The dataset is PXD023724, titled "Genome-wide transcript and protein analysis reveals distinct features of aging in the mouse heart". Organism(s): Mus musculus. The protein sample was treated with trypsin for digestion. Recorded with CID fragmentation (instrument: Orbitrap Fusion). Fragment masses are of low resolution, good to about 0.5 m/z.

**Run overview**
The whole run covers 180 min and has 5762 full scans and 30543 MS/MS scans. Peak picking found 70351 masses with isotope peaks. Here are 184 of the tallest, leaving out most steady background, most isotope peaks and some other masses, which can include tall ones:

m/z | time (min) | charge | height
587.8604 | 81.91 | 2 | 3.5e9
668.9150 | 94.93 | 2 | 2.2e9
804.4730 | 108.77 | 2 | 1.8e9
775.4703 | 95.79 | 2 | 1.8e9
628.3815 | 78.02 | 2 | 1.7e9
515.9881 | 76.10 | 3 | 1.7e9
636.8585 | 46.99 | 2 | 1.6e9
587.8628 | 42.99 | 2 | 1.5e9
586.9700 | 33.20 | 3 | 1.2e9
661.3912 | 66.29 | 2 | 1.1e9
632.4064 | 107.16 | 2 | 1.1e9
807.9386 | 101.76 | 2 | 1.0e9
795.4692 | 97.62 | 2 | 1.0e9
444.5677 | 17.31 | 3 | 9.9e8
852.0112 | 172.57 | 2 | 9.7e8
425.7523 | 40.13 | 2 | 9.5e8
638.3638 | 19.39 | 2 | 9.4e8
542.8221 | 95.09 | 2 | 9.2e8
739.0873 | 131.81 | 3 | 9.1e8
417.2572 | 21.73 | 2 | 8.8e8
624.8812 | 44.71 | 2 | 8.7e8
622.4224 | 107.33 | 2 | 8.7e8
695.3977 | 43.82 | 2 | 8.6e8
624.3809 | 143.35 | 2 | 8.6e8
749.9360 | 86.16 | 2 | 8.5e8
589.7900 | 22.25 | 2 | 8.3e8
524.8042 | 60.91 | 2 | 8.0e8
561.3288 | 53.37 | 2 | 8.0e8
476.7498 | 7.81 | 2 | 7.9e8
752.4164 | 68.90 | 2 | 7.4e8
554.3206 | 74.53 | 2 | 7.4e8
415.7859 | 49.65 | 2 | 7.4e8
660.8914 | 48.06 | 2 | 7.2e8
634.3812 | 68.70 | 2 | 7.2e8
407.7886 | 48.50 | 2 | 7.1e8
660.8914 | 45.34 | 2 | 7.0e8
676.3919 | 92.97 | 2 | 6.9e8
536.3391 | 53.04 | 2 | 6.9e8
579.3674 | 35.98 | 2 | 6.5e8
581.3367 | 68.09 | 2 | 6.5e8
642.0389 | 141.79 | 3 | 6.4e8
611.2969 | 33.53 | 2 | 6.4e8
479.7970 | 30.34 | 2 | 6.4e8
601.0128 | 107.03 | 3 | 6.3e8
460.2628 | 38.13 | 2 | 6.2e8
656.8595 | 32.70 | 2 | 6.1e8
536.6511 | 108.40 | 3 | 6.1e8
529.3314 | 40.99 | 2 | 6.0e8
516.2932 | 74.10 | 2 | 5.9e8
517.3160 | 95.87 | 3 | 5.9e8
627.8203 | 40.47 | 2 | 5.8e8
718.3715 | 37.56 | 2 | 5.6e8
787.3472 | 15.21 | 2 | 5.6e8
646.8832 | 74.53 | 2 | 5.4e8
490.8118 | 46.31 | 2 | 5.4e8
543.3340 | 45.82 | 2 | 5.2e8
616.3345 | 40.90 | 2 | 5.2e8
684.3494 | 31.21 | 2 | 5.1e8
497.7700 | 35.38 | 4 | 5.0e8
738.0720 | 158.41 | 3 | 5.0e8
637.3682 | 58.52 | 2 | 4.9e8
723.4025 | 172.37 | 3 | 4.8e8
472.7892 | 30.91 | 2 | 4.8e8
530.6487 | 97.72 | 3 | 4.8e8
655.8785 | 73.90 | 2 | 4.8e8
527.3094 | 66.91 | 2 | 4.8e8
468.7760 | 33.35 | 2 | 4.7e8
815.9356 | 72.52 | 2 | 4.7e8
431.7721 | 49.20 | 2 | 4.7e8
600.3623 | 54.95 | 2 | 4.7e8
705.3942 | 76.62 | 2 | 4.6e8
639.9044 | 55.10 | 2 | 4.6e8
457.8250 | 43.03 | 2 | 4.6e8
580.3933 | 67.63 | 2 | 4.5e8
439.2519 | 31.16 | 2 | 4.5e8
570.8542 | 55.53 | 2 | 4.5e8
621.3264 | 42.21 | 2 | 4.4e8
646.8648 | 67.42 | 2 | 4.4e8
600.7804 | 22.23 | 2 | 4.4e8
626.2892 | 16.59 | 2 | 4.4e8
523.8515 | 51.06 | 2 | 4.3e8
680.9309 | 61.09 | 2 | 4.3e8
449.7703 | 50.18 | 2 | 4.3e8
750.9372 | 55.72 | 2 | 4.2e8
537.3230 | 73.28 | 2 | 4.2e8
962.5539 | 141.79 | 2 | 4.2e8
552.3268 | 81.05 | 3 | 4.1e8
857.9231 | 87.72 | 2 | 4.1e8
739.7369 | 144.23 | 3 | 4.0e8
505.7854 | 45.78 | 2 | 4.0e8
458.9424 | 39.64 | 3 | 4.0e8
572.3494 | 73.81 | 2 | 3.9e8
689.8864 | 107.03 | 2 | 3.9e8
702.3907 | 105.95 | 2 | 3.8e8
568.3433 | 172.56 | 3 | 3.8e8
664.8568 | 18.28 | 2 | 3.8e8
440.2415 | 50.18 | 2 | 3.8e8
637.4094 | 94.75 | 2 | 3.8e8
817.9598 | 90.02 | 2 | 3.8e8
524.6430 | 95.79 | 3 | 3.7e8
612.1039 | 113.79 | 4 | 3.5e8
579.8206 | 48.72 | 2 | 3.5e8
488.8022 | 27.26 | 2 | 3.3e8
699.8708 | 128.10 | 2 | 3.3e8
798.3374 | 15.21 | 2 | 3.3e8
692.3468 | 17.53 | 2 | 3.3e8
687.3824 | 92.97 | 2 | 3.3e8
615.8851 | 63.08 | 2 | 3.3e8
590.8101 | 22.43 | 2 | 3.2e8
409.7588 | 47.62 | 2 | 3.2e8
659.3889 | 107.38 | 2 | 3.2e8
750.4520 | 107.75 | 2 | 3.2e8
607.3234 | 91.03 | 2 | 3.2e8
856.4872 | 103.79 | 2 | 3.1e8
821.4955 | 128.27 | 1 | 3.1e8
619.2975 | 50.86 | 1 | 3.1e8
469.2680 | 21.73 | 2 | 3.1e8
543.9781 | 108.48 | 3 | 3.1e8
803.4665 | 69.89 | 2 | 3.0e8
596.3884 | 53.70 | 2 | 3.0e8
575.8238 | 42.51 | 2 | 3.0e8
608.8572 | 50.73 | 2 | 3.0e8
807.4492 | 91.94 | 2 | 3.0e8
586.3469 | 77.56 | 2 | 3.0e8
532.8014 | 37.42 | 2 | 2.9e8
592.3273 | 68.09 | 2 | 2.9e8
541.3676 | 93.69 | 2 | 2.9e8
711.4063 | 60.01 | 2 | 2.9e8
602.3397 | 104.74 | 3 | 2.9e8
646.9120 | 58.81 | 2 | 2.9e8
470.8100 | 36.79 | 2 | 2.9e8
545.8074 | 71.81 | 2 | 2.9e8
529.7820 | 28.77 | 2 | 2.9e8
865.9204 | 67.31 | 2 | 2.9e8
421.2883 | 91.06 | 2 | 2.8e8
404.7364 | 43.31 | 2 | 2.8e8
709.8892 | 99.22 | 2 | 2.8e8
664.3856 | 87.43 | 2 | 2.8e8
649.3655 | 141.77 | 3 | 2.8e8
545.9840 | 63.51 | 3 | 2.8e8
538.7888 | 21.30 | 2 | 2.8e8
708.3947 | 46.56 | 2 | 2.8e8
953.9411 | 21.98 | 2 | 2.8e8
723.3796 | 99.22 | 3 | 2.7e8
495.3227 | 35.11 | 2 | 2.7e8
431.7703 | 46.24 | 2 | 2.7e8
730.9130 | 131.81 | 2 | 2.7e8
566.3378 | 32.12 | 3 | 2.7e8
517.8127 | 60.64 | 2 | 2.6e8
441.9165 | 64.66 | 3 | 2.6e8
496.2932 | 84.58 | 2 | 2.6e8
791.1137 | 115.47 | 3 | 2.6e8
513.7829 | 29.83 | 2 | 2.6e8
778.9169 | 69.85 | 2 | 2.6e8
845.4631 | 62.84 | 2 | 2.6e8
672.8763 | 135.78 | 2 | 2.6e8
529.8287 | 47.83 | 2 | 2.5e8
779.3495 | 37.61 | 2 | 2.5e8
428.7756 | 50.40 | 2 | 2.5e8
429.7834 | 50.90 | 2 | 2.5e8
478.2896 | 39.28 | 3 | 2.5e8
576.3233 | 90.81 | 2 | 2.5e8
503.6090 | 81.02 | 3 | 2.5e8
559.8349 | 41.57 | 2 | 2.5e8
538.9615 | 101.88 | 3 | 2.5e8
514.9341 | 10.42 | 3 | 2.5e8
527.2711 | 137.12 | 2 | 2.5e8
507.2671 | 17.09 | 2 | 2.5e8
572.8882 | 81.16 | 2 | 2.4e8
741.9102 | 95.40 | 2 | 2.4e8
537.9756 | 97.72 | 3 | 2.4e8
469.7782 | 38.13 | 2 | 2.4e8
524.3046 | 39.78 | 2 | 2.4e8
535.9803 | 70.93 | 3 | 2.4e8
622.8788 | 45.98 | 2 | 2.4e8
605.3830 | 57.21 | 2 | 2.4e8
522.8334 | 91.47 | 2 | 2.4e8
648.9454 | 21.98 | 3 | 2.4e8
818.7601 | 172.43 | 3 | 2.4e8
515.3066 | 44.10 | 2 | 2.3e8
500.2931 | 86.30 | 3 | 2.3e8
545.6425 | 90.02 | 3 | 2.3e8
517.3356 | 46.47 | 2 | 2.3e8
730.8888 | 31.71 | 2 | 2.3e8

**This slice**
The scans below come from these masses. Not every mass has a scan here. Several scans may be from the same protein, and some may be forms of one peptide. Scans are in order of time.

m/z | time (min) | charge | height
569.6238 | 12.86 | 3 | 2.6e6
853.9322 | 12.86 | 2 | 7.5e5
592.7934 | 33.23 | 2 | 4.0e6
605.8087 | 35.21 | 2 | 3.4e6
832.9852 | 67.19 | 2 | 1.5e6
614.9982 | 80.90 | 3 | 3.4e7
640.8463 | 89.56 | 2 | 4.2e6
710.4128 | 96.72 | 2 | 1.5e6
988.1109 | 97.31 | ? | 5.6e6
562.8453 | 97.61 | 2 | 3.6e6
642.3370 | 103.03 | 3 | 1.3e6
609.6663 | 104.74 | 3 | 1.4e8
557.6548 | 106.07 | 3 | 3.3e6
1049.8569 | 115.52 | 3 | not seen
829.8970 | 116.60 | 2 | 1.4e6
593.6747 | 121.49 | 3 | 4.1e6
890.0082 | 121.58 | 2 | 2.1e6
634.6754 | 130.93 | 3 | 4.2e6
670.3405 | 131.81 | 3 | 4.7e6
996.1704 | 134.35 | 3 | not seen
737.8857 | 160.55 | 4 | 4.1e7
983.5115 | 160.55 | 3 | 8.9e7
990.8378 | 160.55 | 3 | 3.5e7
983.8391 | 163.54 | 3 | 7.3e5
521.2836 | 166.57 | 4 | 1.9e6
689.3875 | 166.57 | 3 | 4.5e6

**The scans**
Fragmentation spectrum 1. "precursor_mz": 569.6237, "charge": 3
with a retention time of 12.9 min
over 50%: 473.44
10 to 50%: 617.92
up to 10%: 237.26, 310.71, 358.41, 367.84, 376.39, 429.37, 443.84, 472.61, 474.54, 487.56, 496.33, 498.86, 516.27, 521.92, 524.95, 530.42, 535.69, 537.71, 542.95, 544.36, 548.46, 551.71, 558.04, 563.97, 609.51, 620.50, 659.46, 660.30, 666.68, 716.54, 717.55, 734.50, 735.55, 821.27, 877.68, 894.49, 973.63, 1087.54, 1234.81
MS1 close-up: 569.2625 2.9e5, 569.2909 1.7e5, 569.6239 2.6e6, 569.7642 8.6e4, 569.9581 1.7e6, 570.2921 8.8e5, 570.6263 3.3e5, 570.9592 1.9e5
Peak assignments: y2++ at 237.26 | y1 at 376.39 | b2 at 429.37 | y2 at 473.44 | y2 M+1 at 474.54 | y6++ at 496.33 | y7++ at 524.95 | b3 at 530.42 | b8++ at 544.36 | b9++ at 617.92 | y3 at 620.50 | b4 at 659.46 | b4 M+1 at 660.30 | b5 or y4-H2O at 716.54 | y4 at 734.50 | y4 M+1 at 735.55 | y5 at 894.49 | b7 at 973.63 | b9 at 1234.81
Interpretation: [TMT6plex]-QATEGPC[Carbamidomethyl]NM[Oxidation]PK[TMT6plex]
Conf.: 99%

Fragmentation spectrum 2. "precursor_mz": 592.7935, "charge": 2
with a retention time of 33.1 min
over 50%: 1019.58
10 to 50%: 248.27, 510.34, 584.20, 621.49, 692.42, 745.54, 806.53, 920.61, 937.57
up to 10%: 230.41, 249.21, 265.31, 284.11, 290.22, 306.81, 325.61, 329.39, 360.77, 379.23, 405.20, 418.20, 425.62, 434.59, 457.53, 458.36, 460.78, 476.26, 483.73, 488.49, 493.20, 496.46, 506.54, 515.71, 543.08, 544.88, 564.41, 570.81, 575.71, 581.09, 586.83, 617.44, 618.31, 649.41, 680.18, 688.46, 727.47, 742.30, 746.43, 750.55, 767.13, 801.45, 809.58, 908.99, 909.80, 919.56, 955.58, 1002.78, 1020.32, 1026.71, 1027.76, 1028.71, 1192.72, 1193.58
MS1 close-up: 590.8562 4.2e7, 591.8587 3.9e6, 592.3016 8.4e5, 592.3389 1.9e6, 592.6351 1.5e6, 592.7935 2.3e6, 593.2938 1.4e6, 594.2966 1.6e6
Peak assignments: y2-NH3 at 248.27 | y2 at 265.31 | y3 at 379.23 | b2 at 458.36 | y4-NH3 at 476.26 | y5 at 564.41 | prec-H2O++ at 584.20 | b3 at 621.49 | b4 at 692.42 | y6 at 727.47 | b5 at 806.53 | b6 at 920.61 | b7 at 1019.58
Interpretation: [TMT6plex]-DLYANNVM[Oxidation]
Conf.: 99%

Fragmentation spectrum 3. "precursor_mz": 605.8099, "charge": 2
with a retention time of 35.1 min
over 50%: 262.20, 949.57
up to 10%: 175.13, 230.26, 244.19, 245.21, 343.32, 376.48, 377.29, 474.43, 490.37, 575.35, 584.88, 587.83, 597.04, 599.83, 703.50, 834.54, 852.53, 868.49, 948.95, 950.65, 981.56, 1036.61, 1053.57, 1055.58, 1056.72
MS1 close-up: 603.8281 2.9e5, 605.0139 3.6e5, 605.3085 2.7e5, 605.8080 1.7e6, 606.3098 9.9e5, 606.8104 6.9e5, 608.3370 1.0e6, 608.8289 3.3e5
Peak assignments: y2-NH3 at 245.21 | y2 at 262.20 | b1 at 343.32 | y3 at 377.29 | b2 at 474.43 | b3 at 575.35 | prec-H2O++ at 597.04 | b4 at 703.50 | b5 at 834.54 | y7 at 868.49 | b6 at 949.57 | b6 M+1 at 950.65 | b7 at 1036.61
Interpretation: [TMT6plex]-LMTQMN[Deamidated]SR
Conf.: 99%

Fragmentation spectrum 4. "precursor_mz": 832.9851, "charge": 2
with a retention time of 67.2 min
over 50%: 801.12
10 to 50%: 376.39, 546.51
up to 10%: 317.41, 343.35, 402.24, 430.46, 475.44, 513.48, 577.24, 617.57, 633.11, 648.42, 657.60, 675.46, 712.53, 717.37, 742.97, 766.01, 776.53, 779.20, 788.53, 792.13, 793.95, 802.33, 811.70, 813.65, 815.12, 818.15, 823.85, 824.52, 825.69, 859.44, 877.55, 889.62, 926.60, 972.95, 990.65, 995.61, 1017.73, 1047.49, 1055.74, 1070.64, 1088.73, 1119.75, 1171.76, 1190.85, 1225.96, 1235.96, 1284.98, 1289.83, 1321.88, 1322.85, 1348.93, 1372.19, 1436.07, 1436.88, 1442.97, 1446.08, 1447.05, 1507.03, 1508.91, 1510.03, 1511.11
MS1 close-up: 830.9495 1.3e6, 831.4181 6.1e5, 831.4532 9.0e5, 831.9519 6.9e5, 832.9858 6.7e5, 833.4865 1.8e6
Peak assignments: b1 at 317.41 | y1 at 376.39 | b2 at 430.46 | y2 at 475.44 | y3 at 546.51 | y4 at 675.46 | b5 at 776.53 | y5 at 788.53 | b6 at 877.55 | y6 at 889.62 | b7 at 990.65 | y7 at 1017.73 | y8 at 1088.73 | b8 at 1119.75 | b9 at 1190.85 | b10 at 1289.83 | y10 at 1348.93
Interpretation: [TMT6plex]-SLM[Oxidation]AQTLEAVK[TMT6plex]
Conf.: 99%

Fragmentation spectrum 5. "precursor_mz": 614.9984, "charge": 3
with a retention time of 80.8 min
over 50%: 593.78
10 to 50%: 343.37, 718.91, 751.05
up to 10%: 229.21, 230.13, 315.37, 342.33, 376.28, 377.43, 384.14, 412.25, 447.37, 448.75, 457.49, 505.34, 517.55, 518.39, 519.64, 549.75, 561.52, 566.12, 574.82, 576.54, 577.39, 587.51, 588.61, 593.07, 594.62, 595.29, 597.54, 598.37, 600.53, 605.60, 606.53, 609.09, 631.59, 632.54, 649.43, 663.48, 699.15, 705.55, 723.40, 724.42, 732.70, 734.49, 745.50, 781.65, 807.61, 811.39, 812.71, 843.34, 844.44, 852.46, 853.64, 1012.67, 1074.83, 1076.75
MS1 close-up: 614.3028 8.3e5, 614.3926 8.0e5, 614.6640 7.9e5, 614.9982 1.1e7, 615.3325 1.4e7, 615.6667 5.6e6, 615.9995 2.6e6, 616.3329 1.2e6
Peak assignments: a1 at 315.37 | b1 at 343.37 | y1 at 376.28 | y2 at 447.37 | y3 at 518.39 | prec-H2O+++ at 609.09 | y4 at 631.59 | y4 M+1 at 632.54 | b10++ at 663.48 | y12++ at 751.05
Interpretation: [TMT6plex]-LPM[Oxidation]GMTAENLAAK[TMT6plex] and a sodium ion in place of a proton (+21.982 Da), position not fixed by the fragments
Conf.: 55%
Next best: [TMT6plex]-LPMGM[Oxidation]TAENLAAK[TMT6plex] and a sodium ion in place of a proton (+21.982 Da), position not fixed by the fragments (30%)

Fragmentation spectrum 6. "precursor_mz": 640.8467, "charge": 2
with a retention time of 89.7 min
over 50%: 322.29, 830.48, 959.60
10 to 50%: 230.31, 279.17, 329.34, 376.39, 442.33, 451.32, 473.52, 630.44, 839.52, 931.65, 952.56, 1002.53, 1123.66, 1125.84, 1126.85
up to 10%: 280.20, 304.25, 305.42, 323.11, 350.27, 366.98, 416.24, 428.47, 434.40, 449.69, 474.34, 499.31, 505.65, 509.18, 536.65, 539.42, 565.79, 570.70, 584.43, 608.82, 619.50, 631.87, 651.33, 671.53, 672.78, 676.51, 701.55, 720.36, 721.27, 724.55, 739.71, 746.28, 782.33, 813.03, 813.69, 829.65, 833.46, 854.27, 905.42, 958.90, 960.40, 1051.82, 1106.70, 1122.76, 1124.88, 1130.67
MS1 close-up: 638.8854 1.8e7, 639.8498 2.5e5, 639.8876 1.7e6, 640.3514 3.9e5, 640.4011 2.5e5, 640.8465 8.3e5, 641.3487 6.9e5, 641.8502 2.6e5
Peak assignments: y2-H2O at 304.25 | y2 at 322.29 | b1 at 329.34 | b2 at 442.33 | y3 at 451.32 | b3 at 499.31 | b4 at 630.44 | y5 at 651.33 | b5 at 701.55 | y6 at 782.33 | b6 at 830.48 | y7 at 839.52 | y8 at 952.56 | b7 at 959.60 | b7 M+1 at 960.40 | b8 at 1106.70
Interpretation: [TMT6plex]-VLGMAEEFR
Conf.: 99%

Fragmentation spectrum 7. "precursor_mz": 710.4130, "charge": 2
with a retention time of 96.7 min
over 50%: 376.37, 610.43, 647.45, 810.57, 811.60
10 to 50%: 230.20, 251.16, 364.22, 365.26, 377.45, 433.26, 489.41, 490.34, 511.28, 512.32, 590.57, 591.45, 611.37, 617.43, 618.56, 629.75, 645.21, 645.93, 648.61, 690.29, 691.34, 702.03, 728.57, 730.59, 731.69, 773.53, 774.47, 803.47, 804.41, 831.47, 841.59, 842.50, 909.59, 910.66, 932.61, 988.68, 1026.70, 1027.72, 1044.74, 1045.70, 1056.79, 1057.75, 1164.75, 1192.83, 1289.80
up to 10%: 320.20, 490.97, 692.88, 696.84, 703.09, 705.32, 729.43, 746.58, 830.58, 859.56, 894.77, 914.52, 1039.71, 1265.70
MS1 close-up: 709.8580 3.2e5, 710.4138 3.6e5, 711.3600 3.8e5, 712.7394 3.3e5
Peak assignments: b2 at 251.16 | b3 at 364.22 | b3 M+1 at 365.26 | y1 at 376.37 | y1 M+1 at 377.45 | y2 at 489.41 | b4 at 511.28 | y3 at 590.57 | b5 at 610.43 | y4 at 647.45 | b6 at 773.53 | y5 at 810.57 | b7 at 830.58 | y6 at 909.59 | b9-H2O at 1026.70 | y7-NH3 at 1039.71 | b9 at 1044.74 | y7 at 1056.79 | y9-NH3 at 1289.80
Interpretation: [Acetyl]-AHIFVYGTLK[TMT6plex]
Conf.: 99%

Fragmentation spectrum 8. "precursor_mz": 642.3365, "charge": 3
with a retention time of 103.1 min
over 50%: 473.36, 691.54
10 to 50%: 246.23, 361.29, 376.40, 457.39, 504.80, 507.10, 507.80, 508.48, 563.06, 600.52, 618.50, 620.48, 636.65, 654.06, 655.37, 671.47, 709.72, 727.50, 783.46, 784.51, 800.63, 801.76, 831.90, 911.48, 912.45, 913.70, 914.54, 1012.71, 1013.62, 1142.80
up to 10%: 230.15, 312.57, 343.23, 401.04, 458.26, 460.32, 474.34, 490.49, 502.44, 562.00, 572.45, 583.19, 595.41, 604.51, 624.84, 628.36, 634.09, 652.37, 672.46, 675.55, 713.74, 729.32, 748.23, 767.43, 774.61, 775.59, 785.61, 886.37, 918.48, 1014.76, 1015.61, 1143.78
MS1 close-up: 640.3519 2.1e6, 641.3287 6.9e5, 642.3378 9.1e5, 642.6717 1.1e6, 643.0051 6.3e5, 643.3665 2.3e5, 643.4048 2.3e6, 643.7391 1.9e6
Peak assignments: y2 at 246.23 | y3-H2O at 343.23 | y3 at 361.29 | b7++ at 457.39 | a3 at 473.36 | y8++ at 507.10 | b8++ at 507.80 | b4 at 600.52 | y5 at 655.37 | b5 at 671.47 | b5 M+1 at 672.46 | b11++ at 709.72 | y6 at 783.46 | b6 at 800.63 | b6 M+1 at 801.76 | y7 at 911.48 | b7 at 913.70 | b9 at 1142.80 | b9 M+1 at 1143.78
Interpretation: [TMT6plex]-ALSVAELTQQM[Oxidation]FDAR
Conf.: 99%

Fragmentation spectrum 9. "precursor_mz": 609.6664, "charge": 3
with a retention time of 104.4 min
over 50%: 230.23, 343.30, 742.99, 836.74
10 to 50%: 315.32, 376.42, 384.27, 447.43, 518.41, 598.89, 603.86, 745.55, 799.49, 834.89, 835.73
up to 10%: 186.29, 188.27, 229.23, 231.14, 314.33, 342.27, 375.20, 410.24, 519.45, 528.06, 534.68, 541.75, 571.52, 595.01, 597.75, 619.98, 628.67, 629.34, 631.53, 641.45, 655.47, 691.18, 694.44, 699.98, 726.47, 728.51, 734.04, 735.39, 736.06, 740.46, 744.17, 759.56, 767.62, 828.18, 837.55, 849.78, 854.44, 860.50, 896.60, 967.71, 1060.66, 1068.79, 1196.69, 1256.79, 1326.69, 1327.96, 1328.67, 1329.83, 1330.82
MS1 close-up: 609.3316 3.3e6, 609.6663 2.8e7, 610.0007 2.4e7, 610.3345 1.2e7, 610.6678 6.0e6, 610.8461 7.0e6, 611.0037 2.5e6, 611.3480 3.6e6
Peak assignments: -
Interpretation: not identified

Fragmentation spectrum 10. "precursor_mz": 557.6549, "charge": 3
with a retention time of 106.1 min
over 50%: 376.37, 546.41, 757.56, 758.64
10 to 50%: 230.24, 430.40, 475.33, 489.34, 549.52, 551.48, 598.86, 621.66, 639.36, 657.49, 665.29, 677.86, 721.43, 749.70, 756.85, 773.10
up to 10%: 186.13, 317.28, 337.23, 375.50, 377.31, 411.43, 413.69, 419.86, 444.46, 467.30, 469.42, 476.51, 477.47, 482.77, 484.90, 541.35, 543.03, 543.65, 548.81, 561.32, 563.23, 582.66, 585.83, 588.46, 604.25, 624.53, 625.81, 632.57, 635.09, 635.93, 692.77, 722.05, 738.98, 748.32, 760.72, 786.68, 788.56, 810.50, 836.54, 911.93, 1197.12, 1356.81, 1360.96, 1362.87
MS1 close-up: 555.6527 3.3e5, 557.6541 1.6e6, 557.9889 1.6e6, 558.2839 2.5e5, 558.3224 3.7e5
Compared with scan 4, this peptide measures about 5.99 Da heavier. Recurring here: that scan's b1, b2, y1, y2 and y3.
Peak assignments: b1 at 317.28 | y1 at 376.37 | y1 M+1 at 377.31 | b2 at 430.40 | y2 at 475.33 | y2 M+1 at 476.51 | y3 at 546.41 | b3 at 561.32 | b9++ at 598.86 | y9++ at 621.66 | b4 at 632.57 | b10-H2O++ at 639.36 | y10++ at 677.86 | y5 at 810.50
Interpretation: [TMT6plex]-SLMAQTLEAVK[TMT6plex] + a sodium ion in place of a proton (+21.982 Da) (site open)
Conf.: 90%

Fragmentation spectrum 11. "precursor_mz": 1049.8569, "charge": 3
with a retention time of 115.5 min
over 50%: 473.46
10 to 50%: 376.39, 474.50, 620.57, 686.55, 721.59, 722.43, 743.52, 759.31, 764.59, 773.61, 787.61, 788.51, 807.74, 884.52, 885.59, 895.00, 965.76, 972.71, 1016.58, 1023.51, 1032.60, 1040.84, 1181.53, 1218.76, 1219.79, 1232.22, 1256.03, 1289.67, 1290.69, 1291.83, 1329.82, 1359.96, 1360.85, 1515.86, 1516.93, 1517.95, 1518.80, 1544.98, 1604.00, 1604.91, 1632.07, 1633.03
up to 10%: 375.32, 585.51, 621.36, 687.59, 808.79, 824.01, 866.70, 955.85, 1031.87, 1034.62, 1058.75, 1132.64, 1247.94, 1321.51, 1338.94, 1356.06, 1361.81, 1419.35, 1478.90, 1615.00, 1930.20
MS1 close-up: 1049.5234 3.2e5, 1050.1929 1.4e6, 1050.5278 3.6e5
Peak assignments: y1 at 376.39 | y2 at 473.46 | y2 M+1 at 474.50 | y3 at 620.57 | b4 at 686.55 | y4 at 721.59 | b12-H2O++ at 764.59 | b12++ at 773.61 | b5 at 787.61 | b5 M+1 at 788.51 | b6 or y5 at 884.52 | b16++ at 965.76 | y7 at 1058.75 | y18++ or b19++ at 1132.64 | y19++ at 1181.53 | y8 at 1218.76 | a9 at 1219.79 | y9 at 1289.67 | y9 M+1 at 1290.69 | b10 at 1360.85 | b10 M+1 at 1361.81 | y11 at 1515.86 | b13 at 1633.03 | b16 at 1930.20
Interpretation: [TMT6plex]-ATFHTPFSQ[Deamidated]LGQSPEAC[Carbamidomethyl]SSYTFPK[TMT6plex]
Conf.: 35%
Next best: [TMT6plex]-ATFHTPFSQLGQ[Deamidated]SPEAC[Carbamidomethyl]SSYTFPK[TMT6plex] (25%); [TMT6plex]-ATFHTPFSQLGQSPEAC[Carbamidomethyl]SSYTFPK[TMT6plex] picked at isotope +1 (25%)

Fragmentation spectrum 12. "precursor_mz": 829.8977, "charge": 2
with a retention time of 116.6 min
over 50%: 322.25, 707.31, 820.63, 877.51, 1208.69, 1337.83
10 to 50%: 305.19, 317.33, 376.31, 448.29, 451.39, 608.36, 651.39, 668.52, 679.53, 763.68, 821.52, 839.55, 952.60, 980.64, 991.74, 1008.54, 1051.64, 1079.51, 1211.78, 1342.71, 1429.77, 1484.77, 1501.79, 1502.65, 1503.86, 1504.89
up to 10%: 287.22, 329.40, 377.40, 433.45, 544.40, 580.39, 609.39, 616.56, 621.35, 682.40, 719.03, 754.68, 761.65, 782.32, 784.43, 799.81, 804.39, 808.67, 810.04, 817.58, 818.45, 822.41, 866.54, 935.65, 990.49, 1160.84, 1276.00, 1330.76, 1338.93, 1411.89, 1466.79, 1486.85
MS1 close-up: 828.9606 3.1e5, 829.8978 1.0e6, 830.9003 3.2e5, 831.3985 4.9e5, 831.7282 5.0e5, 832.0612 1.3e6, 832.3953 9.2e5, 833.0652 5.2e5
Against scan 6, the neutral mass is about 378.10 Da heavier. The peaks in common include scan 6's y2, y3, y5, y6, y7 and y8. Moved by the same mass: that scan's b1 to 707.31 (b4 here), b2 to 820.63 (b5 here), b3 to 877.51 (b6 here), b4 to 1008.54 (b7 here), b5 to 1079.51 (b8 here).
Peak assignments: y2-NH3 at 305.19 | b1 at 317.33 | y2 at 322.25 | b2 at 448.29 | y3 at 451.39 | b3 at 608.36 | b3 M+1 at 609.39 | y5 at 651.39 | a4 at 679.53 | b4 at 707.31 | y6 at 782.32 | b5 at 820.63 | b5 M+1 at 821.52 | y7 at 839.55 | b6 at 877.51 | y8-NH3 at 935.65 | y8 at 952.60 | a7 at 980.64 | b7-H2O at 990.49 | b7 at 1008.54 | y9 at 1051.64 | b8 at 1079.51 | b9 at 1208.69 | y10 at 1211.78 | b10 at 1337.83 | b10 M+1 at 1338.93 | y11 at 1342.71 | b11-H2O at 1466.79 | b11 at 1484.77
Interpretation: [TMT6plex]-SMC[Carbamidomethyl]VLGMAEEFR
Conf.: 99%

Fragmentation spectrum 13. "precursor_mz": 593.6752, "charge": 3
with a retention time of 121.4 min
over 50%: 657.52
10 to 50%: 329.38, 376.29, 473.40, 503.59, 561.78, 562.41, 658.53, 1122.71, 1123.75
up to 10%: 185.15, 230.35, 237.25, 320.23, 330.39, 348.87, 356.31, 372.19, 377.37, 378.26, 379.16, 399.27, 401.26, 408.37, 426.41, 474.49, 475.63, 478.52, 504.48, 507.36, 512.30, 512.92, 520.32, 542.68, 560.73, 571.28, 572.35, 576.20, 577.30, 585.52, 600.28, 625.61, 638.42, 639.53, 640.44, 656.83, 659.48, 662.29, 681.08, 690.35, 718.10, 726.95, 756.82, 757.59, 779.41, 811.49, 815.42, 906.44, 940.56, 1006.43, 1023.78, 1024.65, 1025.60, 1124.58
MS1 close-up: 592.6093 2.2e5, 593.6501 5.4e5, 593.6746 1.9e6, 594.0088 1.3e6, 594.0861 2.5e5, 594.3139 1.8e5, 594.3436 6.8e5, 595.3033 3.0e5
Peak assignments: y4++ at 329.38 | y1 at 376.29 | y1 M+1 at 377.37 | y2 at 473.40 | y2 M+1 at 474.49 | b8++ or y8++ at 561.78 | y4-H2O at 639.53 | y4-H2O M+1 at 640.44 | y4 at 657.52 | b8 at 1122.71
Interpretation: [TMT6plex]-ILN[Deamidated]SFSVMPSPK[TMT6plex]
Conf.: 80%

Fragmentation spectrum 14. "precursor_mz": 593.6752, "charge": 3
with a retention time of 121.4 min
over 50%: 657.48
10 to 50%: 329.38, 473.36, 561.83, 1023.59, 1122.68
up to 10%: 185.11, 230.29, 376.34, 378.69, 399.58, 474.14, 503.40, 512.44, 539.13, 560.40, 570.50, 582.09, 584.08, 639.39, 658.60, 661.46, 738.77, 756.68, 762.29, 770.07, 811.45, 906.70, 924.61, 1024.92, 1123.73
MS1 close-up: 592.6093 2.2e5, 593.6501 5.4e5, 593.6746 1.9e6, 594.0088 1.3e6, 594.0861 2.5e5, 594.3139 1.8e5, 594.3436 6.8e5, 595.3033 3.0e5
Peak assignments: y4++ at 329.38 | y1 at 376.34 | y2 at 473.36 | y3 at 560.40 | y4-H2O at 639.39 | y4 at 657.48 | b8 at 1122.68 | b8 M+1 at 1123.73
Interpretation: [TMT6plex]-ILN[Deamidated]SFSVMPSPK[TMT6plex]
Conf.: 90%

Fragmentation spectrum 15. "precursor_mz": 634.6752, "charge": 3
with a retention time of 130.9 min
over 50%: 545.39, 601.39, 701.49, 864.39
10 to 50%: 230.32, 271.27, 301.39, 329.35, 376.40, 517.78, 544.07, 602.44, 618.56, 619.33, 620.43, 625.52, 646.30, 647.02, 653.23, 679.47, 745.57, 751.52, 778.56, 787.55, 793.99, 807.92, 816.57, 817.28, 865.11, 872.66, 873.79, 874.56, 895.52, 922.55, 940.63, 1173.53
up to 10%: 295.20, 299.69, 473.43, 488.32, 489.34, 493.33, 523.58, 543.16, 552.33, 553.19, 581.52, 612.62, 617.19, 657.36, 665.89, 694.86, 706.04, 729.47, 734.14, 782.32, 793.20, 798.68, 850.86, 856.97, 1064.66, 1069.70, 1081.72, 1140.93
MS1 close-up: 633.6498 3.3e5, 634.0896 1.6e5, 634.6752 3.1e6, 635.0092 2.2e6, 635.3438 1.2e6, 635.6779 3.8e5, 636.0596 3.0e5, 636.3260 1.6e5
Peak assignments: y2-NH3 at 271.27 | a1 at 301.39 | b1 at 329.35 | b7-H2O++ at 473.43 | y4 at 488.32 | y9++ at 544.07 | b3 at 545.39 | b9++ at 601.39 | y5 at 602.44 | b4 at 646.30 | y12++ at 679.47 | y6 at 701.49 | b5 at 745.57 | b12++ at 751.52 | y14-H2O++ at 778.56 | y14++ at 787.55 | b13++ at 807.92 | b6 at 816.57 | b14++ at 864.39 | y8-NH3 at 922.55 | b8 at 1064.66
Interpretation: [TMT6plex]-VSETVAFTDVNSILR plus a sodium ion in place of a proton (+21.982 Da), site not determined
Conf.: 90%

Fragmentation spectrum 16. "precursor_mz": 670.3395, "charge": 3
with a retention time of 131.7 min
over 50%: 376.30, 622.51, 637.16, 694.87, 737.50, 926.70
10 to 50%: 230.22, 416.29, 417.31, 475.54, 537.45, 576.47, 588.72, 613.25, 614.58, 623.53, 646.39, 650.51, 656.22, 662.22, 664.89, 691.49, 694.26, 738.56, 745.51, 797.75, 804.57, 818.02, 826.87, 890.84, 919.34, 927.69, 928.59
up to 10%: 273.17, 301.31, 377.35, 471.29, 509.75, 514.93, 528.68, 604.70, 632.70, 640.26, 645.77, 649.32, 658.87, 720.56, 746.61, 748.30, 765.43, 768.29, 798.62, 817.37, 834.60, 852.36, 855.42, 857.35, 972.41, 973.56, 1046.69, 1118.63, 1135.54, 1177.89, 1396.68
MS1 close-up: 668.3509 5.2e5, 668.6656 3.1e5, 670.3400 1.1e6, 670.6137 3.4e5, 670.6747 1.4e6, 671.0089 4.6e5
Peak assignments: a1 at 273.17 | b1 at 301.31 | y1 at 376.30 | y1 M+1 at 377.35 | b2 at 416.29 | b2 M+1 at 417.31 | y2 at 475.54 | y7-H2O++ at 514.93 | y3 at 622.51 | y3 M+1 at 623.53 | b10++ at 637.16 | b11++ at 694.26 | y4-NH3 at 720.56 | y4 at 737.50 | b5 at 745.51 | y12++ at 797.75 | a6 at 804.57 | b13++ at 817.37 | y7 at 1046.69 | b9 at 1135.54
Interpretation: [TMT6plex]-ADVVMSMATDDFVK[TMT6plex] plus a sodium ion in place of a proton (+21.982 Da), site not determined
Conf.: 90%

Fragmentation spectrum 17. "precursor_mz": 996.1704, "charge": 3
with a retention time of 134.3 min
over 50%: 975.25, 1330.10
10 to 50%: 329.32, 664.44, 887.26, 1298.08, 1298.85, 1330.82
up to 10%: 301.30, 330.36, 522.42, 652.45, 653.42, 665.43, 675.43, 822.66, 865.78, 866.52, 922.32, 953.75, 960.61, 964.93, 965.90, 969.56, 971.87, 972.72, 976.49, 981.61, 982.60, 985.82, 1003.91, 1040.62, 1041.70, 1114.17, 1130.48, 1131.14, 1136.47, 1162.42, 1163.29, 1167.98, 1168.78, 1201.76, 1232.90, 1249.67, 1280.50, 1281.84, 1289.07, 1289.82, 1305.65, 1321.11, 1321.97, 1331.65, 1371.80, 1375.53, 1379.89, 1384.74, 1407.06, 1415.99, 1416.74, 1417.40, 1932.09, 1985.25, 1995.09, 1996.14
Peak assignments: -
Interpretation: not identified

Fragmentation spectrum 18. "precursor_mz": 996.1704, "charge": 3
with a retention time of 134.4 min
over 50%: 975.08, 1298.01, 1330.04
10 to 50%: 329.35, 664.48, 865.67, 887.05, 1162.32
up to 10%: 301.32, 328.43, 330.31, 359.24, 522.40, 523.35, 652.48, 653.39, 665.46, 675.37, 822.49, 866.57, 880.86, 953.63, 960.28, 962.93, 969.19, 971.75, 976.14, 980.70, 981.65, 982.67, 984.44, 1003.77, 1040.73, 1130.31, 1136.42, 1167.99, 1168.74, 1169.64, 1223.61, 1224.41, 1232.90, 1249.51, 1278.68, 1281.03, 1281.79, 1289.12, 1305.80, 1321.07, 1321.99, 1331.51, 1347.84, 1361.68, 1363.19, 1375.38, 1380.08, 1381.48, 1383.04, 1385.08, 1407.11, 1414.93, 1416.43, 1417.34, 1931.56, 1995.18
Peak assignments: -
Interpretation: none found

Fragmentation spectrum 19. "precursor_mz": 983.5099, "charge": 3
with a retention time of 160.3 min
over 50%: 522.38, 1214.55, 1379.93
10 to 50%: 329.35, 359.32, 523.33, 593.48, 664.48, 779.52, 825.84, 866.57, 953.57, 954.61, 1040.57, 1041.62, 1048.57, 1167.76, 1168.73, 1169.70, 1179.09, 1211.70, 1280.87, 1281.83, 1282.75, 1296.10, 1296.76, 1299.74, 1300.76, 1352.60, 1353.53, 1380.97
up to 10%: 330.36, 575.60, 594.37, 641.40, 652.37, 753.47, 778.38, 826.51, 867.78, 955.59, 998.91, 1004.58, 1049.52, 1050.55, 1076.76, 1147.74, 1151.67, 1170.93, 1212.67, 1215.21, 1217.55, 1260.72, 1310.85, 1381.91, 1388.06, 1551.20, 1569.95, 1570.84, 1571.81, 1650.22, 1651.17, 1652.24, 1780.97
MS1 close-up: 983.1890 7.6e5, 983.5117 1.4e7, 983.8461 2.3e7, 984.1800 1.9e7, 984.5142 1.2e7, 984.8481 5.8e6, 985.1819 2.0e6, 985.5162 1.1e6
Peak assignments: b1 at 329.35 | y3 at 359.32 | y4 at 522.38 | y4 M+1 at 523.33 | y5 at 593.48 | y5 M+1 at 594.37 | b4 at 652.37 | y6 at 664.48 | b5 at 753.47 | y7 at 779.52 | b14++ at 825.84 | y8 or b6 at 866.57 | y9 at 953.57 | y9 M+1 at 954.61 | b17++ at 998.91 | y10 at 1040.57 | y10 M+1 at 1041.62 | b19-H2O++ at 1076.76 | y11-NH3 at 1151.67 | b9 at 1167.76 | y11 at 1168.73 | y11 M+1 at 1169.70 | b21++ at 1179.09 | b22++ at 1214.55 | b10 at 1280.87 | b10 M+1 at 1281.83 | b23++ at 1296.10 | y12 at 1299.74 | y12 M+1 at 1300.76 | y25++ at 1310.85 | b24++ at 1352.60 | b11 at 1379.93 | b11 M+1 at 1380.97 | b25++ at 1388.06 | y15 at 1569.95 | y15 M+1 at 1570.84 | b14 at 1650.22 | b14 M+1 at 1651.17 | b15 at 1780.97
Interpretation: [TMT6plex]-VPPETIDSVIVGNVMQSSSDAAYLAR
Conf.: 99%

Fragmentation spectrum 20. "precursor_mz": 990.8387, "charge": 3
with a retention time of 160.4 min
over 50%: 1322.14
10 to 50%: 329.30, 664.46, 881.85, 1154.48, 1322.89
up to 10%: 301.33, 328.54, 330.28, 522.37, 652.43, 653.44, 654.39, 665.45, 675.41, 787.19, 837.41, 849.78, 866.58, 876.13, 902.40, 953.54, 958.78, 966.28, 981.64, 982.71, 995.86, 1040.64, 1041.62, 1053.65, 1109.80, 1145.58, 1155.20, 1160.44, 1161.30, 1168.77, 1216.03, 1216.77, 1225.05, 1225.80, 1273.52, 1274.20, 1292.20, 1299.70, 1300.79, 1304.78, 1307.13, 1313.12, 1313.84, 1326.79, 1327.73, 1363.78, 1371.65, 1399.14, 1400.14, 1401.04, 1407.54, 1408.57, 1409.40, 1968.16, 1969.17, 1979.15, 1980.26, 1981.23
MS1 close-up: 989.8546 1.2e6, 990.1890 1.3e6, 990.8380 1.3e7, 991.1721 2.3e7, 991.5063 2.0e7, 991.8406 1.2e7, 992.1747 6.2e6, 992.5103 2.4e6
Peak assignments: -
Interpretation: none found

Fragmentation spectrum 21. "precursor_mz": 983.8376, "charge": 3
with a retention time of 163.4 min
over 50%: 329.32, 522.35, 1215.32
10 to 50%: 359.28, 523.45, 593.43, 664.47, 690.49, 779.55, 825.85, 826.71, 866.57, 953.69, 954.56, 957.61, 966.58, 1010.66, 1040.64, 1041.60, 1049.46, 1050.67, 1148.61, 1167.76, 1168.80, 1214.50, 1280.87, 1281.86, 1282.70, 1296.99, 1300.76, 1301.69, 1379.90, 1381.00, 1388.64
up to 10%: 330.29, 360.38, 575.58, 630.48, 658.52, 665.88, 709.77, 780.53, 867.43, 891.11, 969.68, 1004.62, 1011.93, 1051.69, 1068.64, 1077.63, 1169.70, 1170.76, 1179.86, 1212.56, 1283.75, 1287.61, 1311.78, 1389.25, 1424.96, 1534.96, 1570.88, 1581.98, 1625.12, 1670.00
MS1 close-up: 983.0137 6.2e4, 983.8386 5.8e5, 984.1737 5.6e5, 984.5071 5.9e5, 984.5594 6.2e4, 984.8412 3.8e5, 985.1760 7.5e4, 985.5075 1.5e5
Relative to scan 19, this peptide measures about 0.98 Da heavier. Recurring here: that scan's b11, b14++, y3, y4, y5, y6, y7 and y10.
Peak assignments: b1 at 329.32 | y3 at 359.28 | y3 M+1 at 360.38 | y4 at 522.35 | y5 at 593.43 | y6 at 664.47 | b11++ at 690.49 | y7 at 779.55 | y7 M+1 at 780.53 | b14++ at 825.85 | y8 at 866.57 | y8 M+1 at 867.43 | b15++ at 891.11 | y9 or a7 at 953.69 | y10 at 1040.64 | y10 M+1 at 1041.60 | b8 at 1068.64 | b9 at 1167.76 | y23++ or b22++ at 1214.50 | b10 at 1280.87 | b10 M+1 at 1281.86 | y12 at 1300.76 | y12 M+1 at 1301.69 | b11 at 1379.90 | b25++ at 1388.64 | y15 at 1570.88 | y16 at 1670.00
Interpretation: [TMT6plex]-VPPETIDSVIVGNVMQ[Deamidated]SSSDAAYLAR
Conf.: 60%
Next best: [TMT6plex]-VPPETIDSVIVGN[Deamidated]VMQSSSDAAYLAR (30%)

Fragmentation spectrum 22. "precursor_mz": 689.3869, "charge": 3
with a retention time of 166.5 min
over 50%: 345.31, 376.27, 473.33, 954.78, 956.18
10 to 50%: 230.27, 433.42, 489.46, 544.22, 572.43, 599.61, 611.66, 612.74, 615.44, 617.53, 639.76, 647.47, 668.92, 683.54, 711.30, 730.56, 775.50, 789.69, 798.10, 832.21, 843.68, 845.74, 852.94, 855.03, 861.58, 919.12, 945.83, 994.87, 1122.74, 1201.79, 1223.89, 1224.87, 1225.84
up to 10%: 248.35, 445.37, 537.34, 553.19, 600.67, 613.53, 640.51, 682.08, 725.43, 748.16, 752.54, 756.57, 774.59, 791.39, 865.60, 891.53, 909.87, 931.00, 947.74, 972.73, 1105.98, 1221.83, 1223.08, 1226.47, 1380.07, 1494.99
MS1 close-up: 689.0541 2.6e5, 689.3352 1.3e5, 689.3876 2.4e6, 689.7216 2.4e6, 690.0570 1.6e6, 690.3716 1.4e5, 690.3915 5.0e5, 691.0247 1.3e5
Peak assignments: b1 at 345.31 | y1 at 376.27 | a2 at 445.37 | b2 at 473.33 | y2 at 489.46 | b3 at 572.43 | y8++ at 611.66 | b9++ at 612.74 | y3 at 617.53 | b10++ at 668.92 | prec-H2O+++ at 683.54 | b11++ at 725.43 | y4 at 730.56 | y11++ at 748.16 | b5 at 774.59 | b12++ at 789.69 | y5 at 843.68 | y13++ at 861.58 | y7 at 1122.74 | y8 at 1221.83 | y11 at 1494.99
Interpretation: [TMT6plex]-DQVDSAVQELLQLK[TMT6plex] + a sodium ion in place of a proton (+21.982 Da) (site open)
Conf.: 90%

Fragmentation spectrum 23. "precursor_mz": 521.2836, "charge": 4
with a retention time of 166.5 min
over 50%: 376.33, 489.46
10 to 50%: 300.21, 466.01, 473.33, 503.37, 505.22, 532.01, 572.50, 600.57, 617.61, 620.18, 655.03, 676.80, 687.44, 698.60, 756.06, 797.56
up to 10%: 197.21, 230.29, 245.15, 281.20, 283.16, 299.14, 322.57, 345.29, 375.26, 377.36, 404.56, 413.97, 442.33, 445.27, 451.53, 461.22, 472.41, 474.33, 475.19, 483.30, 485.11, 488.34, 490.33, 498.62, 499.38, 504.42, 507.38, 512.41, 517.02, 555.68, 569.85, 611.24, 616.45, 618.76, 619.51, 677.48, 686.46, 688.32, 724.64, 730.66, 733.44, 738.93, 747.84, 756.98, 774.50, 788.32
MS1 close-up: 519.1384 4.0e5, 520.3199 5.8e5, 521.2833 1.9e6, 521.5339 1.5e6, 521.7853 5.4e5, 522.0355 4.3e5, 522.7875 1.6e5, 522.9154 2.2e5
Relative to scan 22, this peptide measures about 15.97 Da heavier. The peaks in common include scan 22's b1, b2, b3, b5, y1, y2, y3 and y4. Shifted by that mass, divided by the ion's charge: scan 22's b10++ to 676.80, b11++ to 733.44, b12++ to 797.56, y8++ to 619.51, y11++ to 756.06.
Peak assignments: b1 at 345.29 | y1 at 376.33 | y1 M+1 at 377.36 | y2-NH3 at 472.41 | b2 at 473.33 | b2 M+1 at 474.33 | y2 at 489.46 | y2 M+1 at 490.33 | b3 at 572.50 | y3-NH3 at 600.57 | y3 at 617.61 | y3 M+1 at 618.76 | y8++ at 619.51 | y9++ at 655.03 | b10++ at 676.80 | b4 at 687.44 | b4 M+1 at 688.32 | y10++ at 698.60 | y4 at 730.66 | b11++ at 733.44 | y11++ at 756.06 | b5 at 774.50 | b12++ at 797.56
Interpretation: [TMT6plex]-DQVDSAVQELLQLK[TMT6plex] with a calcium ion in place of two protons (+37.947 Da) (unlocalised)
Conf.: 90%

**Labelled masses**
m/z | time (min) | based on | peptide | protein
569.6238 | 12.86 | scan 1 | [TMT6plex]-QATEGPC[Carbamidomethyl]NM[Oxidation]PK[TMT6plex] | Eci2
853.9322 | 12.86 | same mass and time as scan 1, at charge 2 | [TMT6plex]-QATEGPC[Carbamidomethyl]NM[Oxidation]PK[TMT6plex] | Eci2
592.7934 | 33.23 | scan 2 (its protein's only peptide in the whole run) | [TMT6plex]-DLYANNVM[Oxidation] | Acta1 (rests on one peptide)
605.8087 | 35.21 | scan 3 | [TMT6plex]-LMTQMN[Deamidated]SR | Hsdl2
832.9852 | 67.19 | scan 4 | [TMT6plex]-SLM[Oxidation]AQTLEAVK[TMT6plex] | Mrps7
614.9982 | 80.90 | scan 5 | [TMT6plex]-LPM[Oxidation]GMTAENLAAK[TMT6plex] and a sodium ion in place of a proton (+21.982 Da), position not fixed by the fragments (site uncertain) | Acaa2
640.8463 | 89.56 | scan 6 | [TMT6plex]-VLGMAEEFR | Hsdl2
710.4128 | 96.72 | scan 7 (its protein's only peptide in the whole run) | [Acetyl]-AHIFVYGTLK[TMT6plex] | Ggact (rests on one peptide)
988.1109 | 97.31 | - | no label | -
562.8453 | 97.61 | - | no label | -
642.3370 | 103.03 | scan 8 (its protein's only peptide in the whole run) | [TMT6plex]-ALSVAELTQQM[Oxidation]FDAR | Tubb1 (rests on one peptide)
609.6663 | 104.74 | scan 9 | no label | -
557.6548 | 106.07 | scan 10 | [TMT6plex]-SLMAQTLEAVK[TMT6plex] and a sodium ion in place of a proton (+21.982 Da), position not fixed by the fragments | Mrps7
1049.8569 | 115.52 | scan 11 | [TMT6plex]-ATFHTPFSQ[Deamidated]LGQSPEAC[Carbamidomethyl]SSYTFPK[TMT6plex] (modification uncertain) | Eci2
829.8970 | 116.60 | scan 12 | [TMT6plex]-SMC[Carbamidomethyl]VLGMAEEFR | Hsdl2
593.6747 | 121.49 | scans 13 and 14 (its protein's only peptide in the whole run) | [TMT6plex]-ILN[Deamidated]SFSVMPSPK[TMT6plex] | Tubb1 (rests on one peptide)
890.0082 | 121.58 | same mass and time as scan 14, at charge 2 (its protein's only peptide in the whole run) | [TMT6plex]-ILN[Deamidated]SFSVMPSPK[TMT6plex] | Tubb1 (rests on one peptide)
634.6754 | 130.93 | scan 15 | [TMT6plex]-VSETVAFTDVNSILR plus a sodium ion in place of a proton (+21.982 Da), site not determined | Eprs1
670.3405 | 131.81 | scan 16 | [TMT6plex]-ADVVMSMATDDFVK[TMT6plex] plus a sodium ion in place of a proton (+21.982 Da), site not determined | Hsdl2
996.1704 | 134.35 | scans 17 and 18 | no label | -
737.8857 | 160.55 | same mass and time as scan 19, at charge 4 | [TMT6plex]-VPPETIDSVIVGNVMQSSSDAAYLAR | Acaa2
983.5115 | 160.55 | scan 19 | [TMT6plex]-VPPETIDSVIVGNVMQSSSDAAYLAR | Acaa2
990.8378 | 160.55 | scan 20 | no label | -
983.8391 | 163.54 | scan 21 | [TMT6plex]-VPPETIDSVIVGNVMQ[Deamidated]SSSDAAYLAR (site uncertain) | Acaa2
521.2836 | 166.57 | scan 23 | [TMT6plex]-DQVDSAVQELLQLK[TMT6plex], carrying a calcium ion in place of two protons (+37.947 Da) at an undetermined site | Eprs1
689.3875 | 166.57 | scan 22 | [TMT6plex]-DQVDSAVQELLQLK[TMT6plex] plus a sodium ion in place of a proton (+21.982 Da), site not determined | Eprs1

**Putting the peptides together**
- Scans 1 and 11: 2 peptides of Enoyl-CoA delta isomerase 2 (Eci2, Q9WUR2). These scans cover residues 69-79 and 263-286 of its 391 residues.
- Scans 3, 6, 12 and 16: 4 peptides of Hydroxysteroid dehydrogenase-like protein 2 (Hsdl2, Q2TPA8). These scans cover residues 176-187, 437-450 and 482-489 of its 490 residues.
- Scans 5, 19 and 21: 2 peptides of 3-ketoacyl-CoA thiolase, mitochondrial (Acaa2, Q8BWT1). These scans cover residues 46-71 and 159-171 of its 397 residues.
- Scans 8 and 14: 2 peptides of Tubulin beta-1 chain (Tubb1, A2AQ07). These scans cover residues 163-174 and 283-297 of its 451 residues. Scan 13 may belong here too.
- Scans 15, 22 and 23: 2 peptides of Bifunctional glutamate/proline--tRNA ligase (Eprs1, Q8CGC7). These scans cover residues 42-56 and 926-939 of its 1512 residues.